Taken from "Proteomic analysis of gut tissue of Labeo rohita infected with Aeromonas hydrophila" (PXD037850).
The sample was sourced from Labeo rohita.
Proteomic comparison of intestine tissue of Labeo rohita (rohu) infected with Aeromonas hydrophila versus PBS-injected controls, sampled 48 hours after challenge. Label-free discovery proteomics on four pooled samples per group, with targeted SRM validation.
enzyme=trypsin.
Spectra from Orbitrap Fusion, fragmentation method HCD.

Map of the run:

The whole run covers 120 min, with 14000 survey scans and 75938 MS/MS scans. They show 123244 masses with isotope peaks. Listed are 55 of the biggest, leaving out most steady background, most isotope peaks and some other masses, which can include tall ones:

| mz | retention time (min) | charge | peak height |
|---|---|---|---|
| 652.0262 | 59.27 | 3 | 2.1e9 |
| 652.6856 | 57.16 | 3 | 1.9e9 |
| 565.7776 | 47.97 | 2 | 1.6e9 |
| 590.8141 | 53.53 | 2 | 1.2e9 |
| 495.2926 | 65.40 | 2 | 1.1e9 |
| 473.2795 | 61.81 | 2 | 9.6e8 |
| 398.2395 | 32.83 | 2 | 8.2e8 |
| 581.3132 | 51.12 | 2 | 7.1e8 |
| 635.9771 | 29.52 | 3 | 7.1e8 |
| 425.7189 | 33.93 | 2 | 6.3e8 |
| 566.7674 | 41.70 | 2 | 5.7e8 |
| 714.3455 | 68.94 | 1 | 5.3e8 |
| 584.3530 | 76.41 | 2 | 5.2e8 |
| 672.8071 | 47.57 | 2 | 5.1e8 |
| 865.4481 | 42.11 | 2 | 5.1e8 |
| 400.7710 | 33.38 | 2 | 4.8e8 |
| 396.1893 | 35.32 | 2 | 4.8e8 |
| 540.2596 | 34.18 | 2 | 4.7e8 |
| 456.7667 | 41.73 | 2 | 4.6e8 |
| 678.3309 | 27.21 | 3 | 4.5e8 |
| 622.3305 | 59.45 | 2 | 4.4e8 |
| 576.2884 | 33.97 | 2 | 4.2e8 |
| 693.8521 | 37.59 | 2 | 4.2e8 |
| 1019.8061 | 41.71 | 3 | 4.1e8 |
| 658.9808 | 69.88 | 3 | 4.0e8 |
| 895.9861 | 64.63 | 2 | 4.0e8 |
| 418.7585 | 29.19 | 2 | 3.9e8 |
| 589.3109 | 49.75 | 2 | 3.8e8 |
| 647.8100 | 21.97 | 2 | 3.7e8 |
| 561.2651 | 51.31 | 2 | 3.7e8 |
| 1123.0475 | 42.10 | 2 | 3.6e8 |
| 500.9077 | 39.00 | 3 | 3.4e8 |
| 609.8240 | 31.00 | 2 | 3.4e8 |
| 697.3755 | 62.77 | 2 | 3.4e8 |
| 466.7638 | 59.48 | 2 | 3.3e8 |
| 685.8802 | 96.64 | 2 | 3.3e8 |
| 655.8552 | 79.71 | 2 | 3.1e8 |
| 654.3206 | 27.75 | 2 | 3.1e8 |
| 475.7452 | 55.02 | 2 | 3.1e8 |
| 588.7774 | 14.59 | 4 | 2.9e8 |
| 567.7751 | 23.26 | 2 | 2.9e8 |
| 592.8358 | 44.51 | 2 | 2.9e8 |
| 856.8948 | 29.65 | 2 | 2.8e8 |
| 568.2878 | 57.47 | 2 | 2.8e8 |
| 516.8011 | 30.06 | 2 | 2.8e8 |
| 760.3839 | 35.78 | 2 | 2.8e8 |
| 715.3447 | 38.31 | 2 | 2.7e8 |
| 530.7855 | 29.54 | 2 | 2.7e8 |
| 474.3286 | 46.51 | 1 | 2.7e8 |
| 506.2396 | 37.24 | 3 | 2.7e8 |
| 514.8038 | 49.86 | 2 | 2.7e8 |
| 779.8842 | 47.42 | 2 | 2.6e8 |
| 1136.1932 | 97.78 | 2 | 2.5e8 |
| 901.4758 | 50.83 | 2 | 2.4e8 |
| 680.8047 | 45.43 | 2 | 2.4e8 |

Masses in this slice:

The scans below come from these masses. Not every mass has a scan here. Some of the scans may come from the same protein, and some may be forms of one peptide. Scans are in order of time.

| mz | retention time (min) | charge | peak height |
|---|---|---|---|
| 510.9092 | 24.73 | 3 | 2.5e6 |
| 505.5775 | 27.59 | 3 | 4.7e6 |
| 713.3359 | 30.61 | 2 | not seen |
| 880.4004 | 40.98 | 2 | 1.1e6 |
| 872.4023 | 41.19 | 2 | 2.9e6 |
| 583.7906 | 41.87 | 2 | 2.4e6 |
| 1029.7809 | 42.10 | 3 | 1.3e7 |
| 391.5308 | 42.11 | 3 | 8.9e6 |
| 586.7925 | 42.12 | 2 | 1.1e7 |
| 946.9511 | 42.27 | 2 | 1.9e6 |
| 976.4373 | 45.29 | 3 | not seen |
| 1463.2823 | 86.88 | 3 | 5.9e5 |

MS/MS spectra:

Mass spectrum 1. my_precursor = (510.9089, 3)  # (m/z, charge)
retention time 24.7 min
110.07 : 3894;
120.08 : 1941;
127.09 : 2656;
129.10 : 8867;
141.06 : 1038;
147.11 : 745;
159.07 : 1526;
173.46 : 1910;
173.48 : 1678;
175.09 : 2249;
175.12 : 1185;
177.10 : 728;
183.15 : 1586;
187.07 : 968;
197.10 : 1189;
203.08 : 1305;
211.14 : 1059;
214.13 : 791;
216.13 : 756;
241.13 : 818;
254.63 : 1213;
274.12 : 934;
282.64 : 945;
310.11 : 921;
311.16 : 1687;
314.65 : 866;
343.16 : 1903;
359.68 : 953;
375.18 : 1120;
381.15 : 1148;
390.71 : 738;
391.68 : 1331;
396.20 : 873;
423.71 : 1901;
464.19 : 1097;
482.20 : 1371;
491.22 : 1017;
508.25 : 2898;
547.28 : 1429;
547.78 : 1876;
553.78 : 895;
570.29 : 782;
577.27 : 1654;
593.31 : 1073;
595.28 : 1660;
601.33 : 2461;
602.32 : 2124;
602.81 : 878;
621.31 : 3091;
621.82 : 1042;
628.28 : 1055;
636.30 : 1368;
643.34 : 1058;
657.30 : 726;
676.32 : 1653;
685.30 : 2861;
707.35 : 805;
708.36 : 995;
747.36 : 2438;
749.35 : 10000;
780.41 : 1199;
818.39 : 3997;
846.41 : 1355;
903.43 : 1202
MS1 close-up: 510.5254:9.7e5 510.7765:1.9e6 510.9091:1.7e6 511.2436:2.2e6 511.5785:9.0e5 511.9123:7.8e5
Annotated peaks:
- 749.35: y7
- 508.25: y4
- 685.30: b7
- 343.16: b7++
- 423.71: y8++
- 636.30: y6
- 846.41: y8
- 391.68: b8++
- 254.63: y4++
- 903.43: y9
- 197.10: b2-NH3
- 175.12: y1
- 375.18: y7++
- 628.28: b6
- 491.22: y4-NH3
- 314.65: b6++
- 241.13: b5++
- 214.13: b2
Peptide matches:
  GRP(ox)GPM(ox)GPP(ox)GAP(ox)GYR - toss-up
  GRP(ox)GP(ox)MGPP(ox)GAP(ox)GYR - long shot
Localization is not certain.

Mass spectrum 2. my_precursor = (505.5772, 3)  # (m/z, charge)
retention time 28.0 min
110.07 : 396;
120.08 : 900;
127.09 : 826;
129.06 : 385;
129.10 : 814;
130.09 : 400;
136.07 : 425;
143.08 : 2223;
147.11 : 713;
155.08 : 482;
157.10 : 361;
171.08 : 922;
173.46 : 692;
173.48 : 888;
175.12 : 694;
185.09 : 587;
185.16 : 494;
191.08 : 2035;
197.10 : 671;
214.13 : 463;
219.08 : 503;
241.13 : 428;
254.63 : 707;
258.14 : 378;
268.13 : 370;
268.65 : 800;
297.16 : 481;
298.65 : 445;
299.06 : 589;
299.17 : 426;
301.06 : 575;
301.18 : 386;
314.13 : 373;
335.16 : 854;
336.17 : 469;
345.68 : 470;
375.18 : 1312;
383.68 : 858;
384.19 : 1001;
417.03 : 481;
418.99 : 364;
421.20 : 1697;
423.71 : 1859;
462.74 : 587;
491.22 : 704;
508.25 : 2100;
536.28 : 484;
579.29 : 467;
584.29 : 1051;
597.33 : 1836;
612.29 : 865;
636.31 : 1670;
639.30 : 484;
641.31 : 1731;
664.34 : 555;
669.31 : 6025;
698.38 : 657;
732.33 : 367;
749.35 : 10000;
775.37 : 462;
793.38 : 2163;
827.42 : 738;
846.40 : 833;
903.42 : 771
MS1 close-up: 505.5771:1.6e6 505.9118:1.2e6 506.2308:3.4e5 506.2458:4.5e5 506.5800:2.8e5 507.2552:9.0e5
Annotated peaks:
- 749.35: y7
- 669.31: b7
- 143.08: internal-P(ox)G-CO
- 508.25: y4
- 423.71: y8++
- 641.31: a7
- 636.31: y6
- 375.18: y7++
- 584.29: a6
- 384.19: b4
- 171.08: internal-P(ox)G
- 612.29: b6
- 383.68: b8++
- 335.16: b7++
- 846.40: y8
- 127.09: internal-GP-CO
- 903.42: y9
- 254.63: y4++
- 491.22: y4-NH3
- 175.12: y1
- 197.10: b2-NH3
- 185.09: internal-AP(ox)
- 155.08: internal-GP
- 579.29: y5
- 214.13: b2
- 241.13: b5++
- 136.07: Imm-Y
- 129.06: internal-GA
- 268.13: internal-P(ox)GP
- 732.33: y7-NH3
- 157.10: internal-AP(ox)-CO
Peptide matches:
  GRP(ox)GPMGPP(ox)GAP(ox)GYR - likely

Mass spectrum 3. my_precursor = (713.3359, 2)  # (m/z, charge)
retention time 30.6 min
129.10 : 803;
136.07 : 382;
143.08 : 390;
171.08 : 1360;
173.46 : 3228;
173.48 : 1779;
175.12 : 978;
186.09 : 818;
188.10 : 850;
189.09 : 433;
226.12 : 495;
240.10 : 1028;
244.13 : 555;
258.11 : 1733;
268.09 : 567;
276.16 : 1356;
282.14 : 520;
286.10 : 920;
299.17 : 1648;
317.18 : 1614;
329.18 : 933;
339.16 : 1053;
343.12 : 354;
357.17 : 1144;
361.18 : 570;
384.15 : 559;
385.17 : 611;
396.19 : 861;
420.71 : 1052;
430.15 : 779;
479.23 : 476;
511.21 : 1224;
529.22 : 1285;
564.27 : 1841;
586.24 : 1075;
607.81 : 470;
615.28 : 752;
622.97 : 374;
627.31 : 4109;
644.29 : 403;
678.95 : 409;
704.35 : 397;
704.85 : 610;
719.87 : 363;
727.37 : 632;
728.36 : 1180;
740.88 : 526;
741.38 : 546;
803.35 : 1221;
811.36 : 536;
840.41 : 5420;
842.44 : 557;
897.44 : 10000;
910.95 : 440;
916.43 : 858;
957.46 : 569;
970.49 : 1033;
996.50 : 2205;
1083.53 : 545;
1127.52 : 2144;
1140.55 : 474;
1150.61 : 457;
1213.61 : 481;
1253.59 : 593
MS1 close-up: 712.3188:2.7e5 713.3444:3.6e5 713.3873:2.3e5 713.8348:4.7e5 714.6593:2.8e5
Annotated peaks:
- 897.44: y9
- 840.41: y8
- 627.31: y13++
- 996.50: y10
- 258.11: a3
- 171.08: internal-P(ox)G
- 529.22: b6
- 511.21: b6-H2O
- 357.17: internal-P(ox)GSV
- 586.24: b7
- 420.71: y8++
- 175.12: y1
- 286.10: b3
- 430.15: b5
- 727.37: y7
- 1253.59: y13
- 361.18: y3
- 268.09: b3-H2O
- 244.13: internal-GSV
- 1083.53: y11
- 226.12: internal-GSV-H2O
- 1140.55: y12
- 143.08: internal-P(ox)G-CO
- 343.12: b4
Peptide matches:
  GDP(ox)GSVGP(ox)P(ox)GPVGER - likely

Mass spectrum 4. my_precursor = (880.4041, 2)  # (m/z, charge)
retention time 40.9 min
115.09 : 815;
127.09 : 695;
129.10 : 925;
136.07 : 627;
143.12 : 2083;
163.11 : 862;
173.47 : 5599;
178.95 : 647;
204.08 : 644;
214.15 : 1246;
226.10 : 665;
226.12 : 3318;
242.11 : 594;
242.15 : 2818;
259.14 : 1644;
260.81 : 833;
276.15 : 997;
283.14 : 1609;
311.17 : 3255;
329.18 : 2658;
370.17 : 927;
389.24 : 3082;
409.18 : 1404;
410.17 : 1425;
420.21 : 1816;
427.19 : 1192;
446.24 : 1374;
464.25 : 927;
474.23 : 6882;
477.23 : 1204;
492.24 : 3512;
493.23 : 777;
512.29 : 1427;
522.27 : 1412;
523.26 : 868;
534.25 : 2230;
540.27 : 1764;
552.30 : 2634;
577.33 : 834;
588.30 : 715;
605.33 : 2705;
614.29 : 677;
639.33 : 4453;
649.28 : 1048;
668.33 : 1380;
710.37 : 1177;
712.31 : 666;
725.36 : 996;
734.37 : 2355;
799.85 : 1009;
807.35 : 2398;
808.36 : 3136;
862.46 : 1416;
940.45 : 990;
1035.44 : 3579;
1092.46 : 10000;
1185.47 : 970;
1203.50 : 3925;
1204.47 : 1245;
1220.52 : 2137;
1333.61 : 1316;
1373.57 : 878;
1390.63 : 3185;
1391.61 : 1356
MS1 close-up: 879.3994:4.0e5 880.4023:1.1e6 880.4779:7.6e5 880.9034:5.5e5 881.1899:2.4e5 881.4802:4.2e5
Annotated peaks: none made
Peptide matches: no reliable match

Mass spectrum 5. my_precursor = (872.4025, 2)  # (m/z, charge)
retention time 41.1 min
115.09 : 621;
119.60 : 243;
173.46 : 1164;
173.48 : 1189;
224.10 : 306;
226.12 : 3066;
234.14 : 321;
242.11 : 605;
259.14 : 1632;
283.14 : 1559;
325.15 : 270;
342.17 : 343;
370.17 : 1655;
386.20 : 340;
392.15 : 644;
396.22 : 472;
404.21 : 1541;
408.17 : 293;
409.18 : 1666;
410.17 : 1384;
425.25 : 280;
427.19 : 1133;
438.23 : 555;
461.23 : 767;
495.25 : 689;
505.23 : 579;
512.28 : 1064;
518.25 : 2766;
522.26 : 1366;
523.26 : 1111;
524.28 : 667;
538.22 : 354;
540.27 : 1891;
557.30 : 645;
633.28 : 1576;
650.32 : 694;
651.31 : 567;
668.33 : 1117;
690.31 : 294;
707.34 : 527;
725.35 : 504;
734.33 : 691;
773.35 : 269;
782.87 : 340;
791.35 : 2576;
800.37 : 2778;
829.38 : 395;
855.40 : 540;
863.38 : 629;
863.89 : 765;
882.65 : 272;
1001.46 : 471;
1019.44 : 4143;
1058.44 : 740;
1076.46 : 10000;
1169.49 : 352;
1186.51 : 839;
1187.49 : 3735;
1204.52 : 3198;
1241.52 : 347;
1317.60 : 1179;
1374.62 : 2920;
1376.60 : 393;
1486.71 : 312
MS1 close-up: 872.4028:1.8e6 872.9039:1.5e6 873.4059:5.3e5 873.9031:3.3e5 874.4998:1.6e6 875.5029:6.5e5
Annotated peaks:
- 1076.46: y12
- 1019.44: y11
- 1187.49: y13-NH3
- 1204.52: y13
- 226.12: internal-PQ
- 1374.62: y15
- 800.37: y17++
- 518.25: y6
- 791.35: y9
- 540.27: b6
- 409.18: b5-H2O
- 370.17: b4
- 633.28: y7
- 283.14: internal-GPQ
- 404.21: y4
- 410.17: b5-NH3
- 522.26: b6-H2O
- 1317.60: y14
- 427.19: b5
- 668.33: b7
- 512.28: a6
- 1186.51: y13-H2O
- 461.23: y5
- 650.32: b7-H2O
- 734.33: y8
- 524.28: internal-PQGLQ
- 863.38: p-H2O++
- 242.11: b3
- 651.31: b7-NH3
- 707.34: b8-H2O
- 725.35: b8
- 396.22: internal-PQGL
- 342.17: a4
- 386.20: y4-H2O
- 234.14: y2
- 224.10: b3-H2O
Peptide matches:
  SGPQGLQGPMGTDGGP(ox)GSK - near certain

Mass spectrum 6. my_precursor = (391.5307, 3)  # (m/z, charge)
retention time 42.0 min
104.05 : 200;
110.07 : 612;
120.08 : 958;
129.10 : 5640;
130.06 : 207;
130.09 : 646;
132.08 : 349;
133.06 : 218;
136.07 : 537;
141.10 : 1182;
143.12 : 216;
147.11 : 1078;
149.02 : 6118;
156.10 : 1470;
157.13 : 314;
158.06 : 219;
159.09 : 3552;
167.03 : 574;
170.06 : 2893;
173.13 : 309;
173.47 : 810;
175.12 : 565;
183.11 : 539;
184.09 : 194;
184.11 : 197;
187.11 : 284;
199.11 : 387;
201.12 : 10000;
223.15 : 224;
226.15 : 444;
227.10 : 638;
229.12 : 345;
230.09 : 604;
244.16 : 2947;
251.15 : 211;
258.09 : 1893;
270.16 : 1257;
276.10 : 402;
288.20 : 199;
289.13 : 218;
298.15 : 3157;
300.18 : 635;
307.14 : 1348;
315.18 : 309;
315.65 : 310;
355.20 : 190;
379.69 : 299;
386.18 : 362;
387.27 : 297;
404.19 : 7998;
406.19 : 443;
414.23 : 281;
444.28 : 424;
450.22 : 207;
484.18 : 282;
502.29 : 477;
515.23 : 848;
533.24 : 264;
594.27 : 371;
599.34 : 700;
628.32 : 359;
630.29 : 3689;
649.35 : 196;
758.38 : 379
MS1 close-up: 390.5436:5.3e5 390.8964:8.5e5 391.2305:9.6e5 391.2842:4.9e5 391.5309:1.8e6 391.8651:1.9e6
Annotated peaks:
- 201.12: a2
- 404.19: y3
- 129.10: y1-H2O
- 630.29: y5
- 159.09: Imm-W
- 258.09: internal-PC(cam)
- 307.14: y2
- 147.11: y1
- 515.23: y4-H2O
- 130.09: y1-NH3
- 227.10: internal-PE
- 230.09: internal-PC(cam)-CO
- 226.15: internal-KP
- 199.11: internal-PE-CO
- 758.38: y6
- 386.18: y3-H2O
- 229.12: b2
- 315.65: y5++
- 315.18: internal-WK
- 379.69: y6++
- 484.18: internal-PEPC(cam)
- 533.24: y4
- 289.13: y2-H2O
- 355.20: internal-KPE
Peptide matches:
  DIWKPEPC(cam)K - near certain

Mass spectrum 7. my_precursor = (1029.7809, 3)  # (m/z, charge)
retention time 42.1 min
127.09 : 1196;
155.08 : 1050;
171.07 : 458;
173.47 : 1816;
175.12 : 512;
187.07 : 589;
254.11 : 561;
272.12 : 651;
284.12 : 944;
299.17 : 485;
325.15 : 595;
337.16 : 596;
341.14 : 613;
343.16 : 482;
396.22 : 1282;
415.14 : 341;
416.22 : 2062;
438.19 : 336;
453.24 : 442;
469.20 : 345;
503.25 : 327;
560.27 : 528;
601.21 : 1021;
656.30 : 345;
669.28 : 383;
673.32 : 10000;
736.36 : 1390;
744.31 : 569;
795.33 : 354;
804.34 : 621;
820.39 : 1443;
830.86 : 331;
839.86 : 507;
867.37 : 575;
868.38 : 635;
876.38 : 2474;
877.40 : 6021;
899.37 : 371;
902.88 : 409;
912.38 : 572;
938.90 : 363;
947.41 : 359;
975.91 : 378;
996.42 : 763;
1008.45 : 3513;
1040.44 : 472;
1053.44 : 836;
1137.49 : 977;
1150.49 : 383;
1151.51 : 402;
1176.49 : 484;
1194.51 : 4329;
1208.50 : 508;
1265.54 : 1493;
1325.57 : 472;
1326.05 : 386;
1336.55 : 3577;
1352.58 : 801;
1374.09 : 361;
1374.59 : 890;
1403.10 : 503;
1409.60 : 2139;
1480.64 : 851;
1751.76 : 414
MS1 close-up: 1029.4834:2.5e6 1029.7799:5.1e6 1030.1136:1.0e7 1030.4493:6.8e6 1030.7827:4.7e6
Annotated peaks:
- 673.32: y7
- 877.40: y9
- 1194.51: y12
- 1336.55: b14
- 1008.45: y10
- 876.38: y19++
- 1409.60: y15
- 416.22: y4
- 1265.54: y13
- 820.39: y8
- 736.36: b8
- 396.22: internal-PP(ox)GK
- 127.09: a2
- 155.08: b2
- 601.21: internal-P(ox)GEDGE
- 1137.49: y11
- 284.12: b3
- 1374.59: y29++ 13C
- 1480.64: y16
- 1352.58: y14
- 272.12: internal-P(ox)GT
- 868.38: b19++
- 804.34: b17++
- 341.14: b4
- 337.16: y7++
- 325.15: internal-GPP(ox)G
- 187.07: internal-EG
- 867.37: y19-H2O++
- 254.11: internal-P(ox)GT-H2O
- 560.27: y6
- 175.12: y1
- 839.86: b18++
- 299.17: internal-P(ox)GK
- 1176.49: y25++
- 343.16: internal-P(ox)GTA
- 1040.44: b23++
- 1325.57: y28++
- 171.07: internal-P(ox)G
- 1751.76: y19
- 902.88: b20-H2O++
- 1150.49: b12
- 975.91: b22++
- 938.90: b21-NH3++
- 1374.09: y29++
- 947.41: b21++
- 795.33: b17-H2O++
- 656.30: y7-NH3
- 415.14: internal-P(ox)GED
- 438.19: b5
- 830.86: b18-H2O++
- 503.25: y5
Peptide matches:
  GPEGPP(ox)GKP(ox)GEDGEP(ox)GTAGSAGEMGFP(ox)GSP(ox)GAR - likely

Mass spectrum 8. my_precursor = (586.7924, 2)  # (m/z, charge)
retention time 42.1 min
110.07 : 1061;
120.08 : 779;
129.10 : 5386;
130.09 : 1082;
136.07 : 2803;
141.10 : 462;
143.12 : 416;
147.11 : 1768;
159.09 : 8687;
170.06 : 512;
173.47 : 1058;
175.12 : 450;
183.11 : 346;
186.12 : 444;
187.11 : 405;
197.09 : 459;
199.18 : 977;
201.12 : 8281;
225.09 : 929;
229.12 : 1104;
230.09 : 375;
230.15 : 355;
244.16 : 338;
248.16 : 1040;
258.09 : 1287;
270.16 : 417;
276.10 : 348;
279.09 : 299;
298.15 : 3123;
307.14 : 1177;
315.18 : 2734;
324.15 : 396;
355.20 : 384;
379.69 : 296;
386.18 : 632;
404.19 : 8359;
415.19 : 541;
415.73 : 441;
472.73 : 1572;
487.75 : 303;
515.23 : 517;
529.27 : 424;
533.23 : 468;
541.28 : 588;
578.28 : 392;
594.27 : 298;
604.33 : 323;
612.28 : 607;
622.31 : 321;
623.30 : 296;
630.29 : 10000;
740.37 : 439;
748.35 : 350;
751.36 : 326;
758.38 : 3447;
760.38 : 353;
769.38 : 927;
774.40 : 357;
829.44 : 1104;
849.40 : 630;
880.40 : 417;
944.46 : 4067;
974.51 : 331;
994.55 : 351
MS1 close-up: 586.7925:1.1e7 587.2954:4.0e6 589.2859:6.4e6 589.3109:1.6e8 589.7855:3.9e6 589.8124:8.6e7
The same neutral mass as scan 6, in a different charge state and at about the same time. Shared peaks include that scan's b2, y1, y2, y3, y4, y5, y6 and y6++.
Annotated peaks:
- 630.29: y5
- 159.09: Imm-W
- 404.19: y3
- 201.12: a2
- 129.10: y1-H2O
- 944.46: y7
- 758.38: y6
- 315.18: internal-WK
- 147.11: y1
- 472.73: y7++
- 258.09: internal-PC(cam)
- 307.14: y2
- 229.12: b2
- 130.09: y1-NH3
- 769.38: b6
- 386.18: y3-H2O
- 612.28: y5-H2O
- 541.28: internal-WKPE
- 415.19: b3
- 515.23: y4-H2O
- 533.23: y4
- 740.37: y6-H2O
- 529.27: y8++
- 324.15: internal-PEP
- 578.28: p-NH3++
- 355.20: internal-KPE
- 230.09: internal-PC(cam)-CO
- 379.69: y6++
Peptide matches:
  DIWKPEPC(cam)K - near certain

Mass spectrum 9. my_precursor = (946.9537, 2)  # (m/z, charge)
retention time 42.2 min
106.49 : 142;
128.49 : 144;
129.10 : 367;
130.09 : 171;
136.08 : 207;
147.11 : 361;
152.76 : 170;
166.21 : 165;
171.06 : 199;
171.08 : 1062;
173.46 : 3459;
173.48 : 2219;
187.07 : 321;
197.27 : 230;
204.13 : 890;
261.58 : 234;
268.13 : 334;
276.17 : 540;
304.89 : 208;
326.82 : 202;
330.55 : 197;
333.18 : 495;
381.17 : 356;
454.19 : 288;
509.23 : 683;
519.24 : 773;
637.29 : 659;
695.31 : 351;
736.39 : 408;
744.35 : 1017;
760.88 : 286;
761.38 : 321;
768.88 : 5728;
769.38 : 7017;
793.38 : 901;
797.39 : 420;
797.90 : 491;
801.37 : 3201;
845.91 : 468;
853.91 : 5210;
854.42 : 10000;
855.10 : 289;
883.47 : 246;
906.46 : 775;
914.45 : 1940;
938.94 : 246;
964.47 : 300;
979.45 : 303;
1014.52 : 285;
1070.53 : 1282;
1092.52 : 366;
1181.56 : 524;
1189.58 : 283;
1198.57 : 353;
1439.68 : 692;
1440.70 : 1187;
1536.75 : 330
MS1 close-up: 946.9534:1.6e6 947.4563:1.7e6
Annotated peaks:
- 854.42: y18++ 13C
- 769.38: y16++ 13C
- 768.88: y16++
- 853.91: y18++
- 801.37: y8
- 914.45: y9
- 1070.53: y11
- 744.35: y7
- 204.13: y2
- 519.24: y5
- 509.23: internal-P(ox)GPP(ox)GA
- 1181.56: y12-NH3
- 333.18: y3
- 797.90: y17++ 13C
- 797.39: y17++
- 129.10: y1-H2O
- 1092.52: b12
- 147.11: y1
- 381.17: internal-P(ox)GPP(ox)
- 268.13: internal-P(ox)GP
- 1536.75: y16
- 187.07: b2
- 979.45: b11
- 454.19: b5
- 130.09: y1-NH3
Peptide matches:
  GEP(ox)GPP(ox)GAQGVIGPQGEEGK - likely

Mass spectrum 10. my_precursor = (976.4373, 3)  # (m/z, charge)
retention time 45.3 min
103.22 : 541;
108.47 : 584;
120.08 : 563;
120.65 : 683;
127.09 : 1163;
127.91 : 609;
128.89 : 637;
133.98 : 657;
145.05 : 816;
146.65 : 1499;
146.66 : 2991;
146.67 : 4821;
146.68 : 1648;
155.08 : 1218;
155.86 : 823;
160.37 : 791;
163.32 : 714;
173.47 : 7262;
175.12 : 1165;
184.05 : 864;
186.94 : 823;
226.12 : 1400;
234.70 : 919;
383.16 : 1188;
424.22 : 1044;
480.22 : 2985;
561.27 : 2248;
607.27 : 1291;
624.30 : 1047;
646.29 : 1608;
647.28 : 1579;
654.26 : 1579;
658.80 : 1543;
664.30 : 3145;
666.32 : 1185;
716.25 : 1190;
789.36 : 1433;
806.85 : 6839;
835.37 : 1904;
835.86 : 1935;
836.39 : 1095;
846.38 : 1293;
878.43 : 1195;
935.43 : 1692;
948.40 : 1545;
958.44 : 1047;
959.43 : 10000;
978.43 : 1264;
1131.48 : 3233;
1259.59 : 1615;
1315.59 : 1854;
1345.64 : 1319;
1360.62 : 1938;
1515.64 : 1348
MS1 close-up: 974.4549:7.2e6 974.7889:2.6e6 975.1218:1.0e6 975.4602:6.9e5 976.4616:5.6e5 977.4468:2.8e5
Annotated peaks:
- 959.43: y10
- 806.85: y17++
- 1131.48: y12
- 664.30: b8
- 480.22: y10++
- 561.27: y6
- 835.37: y18++
- 1315.59: b16
- 646.29: b8-H2O
- 647.28: b8-NH3
- 789.36: y8
- 226.12: internal-PQ
- 1515.64: y16
- 846.38: y9
- 607.27: y13-NH3++
- 155.08: b2
- 383.16: internal-PP(ox)GD
- 175.12: y1
- 127.09: a2
- 958.44: b12-H2O
Peptide matches:
  GPP(ox)GPNGAP(ox)GAAGPQGPP(ox)GDVGDP(ox)GPMGGSGQR - long shot

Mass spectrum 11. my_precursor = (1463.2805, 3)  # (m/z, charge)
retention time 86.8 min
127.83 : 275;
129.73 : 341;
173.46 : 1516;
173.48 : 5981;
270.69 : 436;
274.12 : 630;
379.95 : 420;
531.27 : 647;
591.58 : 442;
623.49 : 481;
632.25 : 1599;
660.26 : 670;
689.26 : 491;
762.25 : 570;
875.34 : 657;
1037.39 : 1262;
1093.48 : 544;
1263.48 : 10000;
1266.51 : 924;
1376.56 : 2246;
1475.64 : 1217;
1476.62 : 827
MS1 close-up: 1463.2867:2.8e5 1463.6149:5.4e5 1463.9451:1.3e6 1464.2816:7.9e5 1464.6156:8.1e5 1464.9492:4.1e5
Annotated peaks:
- 1263.48: y10
- 1376.56: y11
- 632.25: y10++
- 1037.39: y8
- 1475.64: y12
- 875.34: b8-H2O
- 531.27: y4
- 274.12: b2
Peptide matches:
  IC(cam)VC(cam)DSGTILC(cam)DEVQC(cam)DEVTNC(cam)ANVVIPEGEC(cam)C(cam)PVC(cam)R - toss-up

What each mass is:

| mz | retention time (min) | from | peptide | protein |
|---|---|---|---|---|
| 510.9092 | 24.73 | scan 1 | GRP(ox)GPM(ox)GPP(ox)GAP(ox)GYR (uncertain) | Collagen alpha-2(V) chain (A0ABQ8MDP2), if the peptide is right |
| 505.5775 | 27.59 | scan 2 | GRP(ox)GPMGPP(ox)GAP(ox)GYR (uncertain) | Collagen alpha-2(V) chain (A0ABQ8MDP2), if the peptide is right |
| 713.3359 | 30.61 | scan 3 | GDP(ox)GSVGP(ox)P(ox)GPVGER (uncertain) | Collagen alpha-2(V) chain (A0ABQ8MDP2), if the peptide is right |
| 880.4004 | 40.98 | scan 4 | no label | - |
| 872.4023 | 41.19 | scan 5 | SGPQGLQGPMGTDGGP(ox)GSK | Collagen alpha-2(V) chain (A0ABQ8MDP2) |
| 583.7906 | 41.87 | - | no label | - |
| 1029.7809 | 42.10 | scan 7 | GPEGPP(ox)GKP(ox)GEDGEP(ox)GTAGSAGEMGFP(ox)GSP(ox)GAR (uncertain) | Collagen alpha-2(V) chain (A0ABQ8MDP2), if the peptide is right |
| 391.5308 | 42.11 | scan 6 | DIWKPEPC(cam)K | Collagen alpha-2(V) chain (A0ABQ8MDP2) |
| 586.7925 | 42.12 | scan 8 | DIWKPEPC(cam)K | Collagen alpha-2(V) chain (A0ABQ8MDP2) |
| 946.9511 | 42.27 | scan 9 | GEP(ox)GPP(ox)GAQGVIGPQGEEGK (uncertain) | Collagen alpha-2(V) chain (A0ABQ8MDP2), if the peptide is right |
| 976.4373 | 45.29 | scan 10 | GPP(ox)GPNGAP(ox)GAAGPQGPP(ox)GDVGDP(ox)GPMGGSGQR (only a guess) | Collagen alpha-2(V) chain (A0ABQ8MDP2), if the peptide is right |
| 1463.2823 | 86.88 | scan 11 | IC(cam)VC(cam)DSGTILC(cam)DEVQC(cam)DEVTNC(cam)ANVVIPEGEC(cam)C(cam)PVC(cam)R (uncertain) | Collagen alpha-2(V) chain (A0ABQ8MDP2), if the peptide is right |

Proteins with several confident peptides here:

- Scans 5, 6 and 8: 2 peptides of Collagen alpha-2(V) chain (H4Q32_008511, A0ABQ8MDP2). These scans cover residues 26-34 and 382-400 of its 1458 residues. Scans 1, 2, 3, 7, 9, 10 and 11 may belong here too.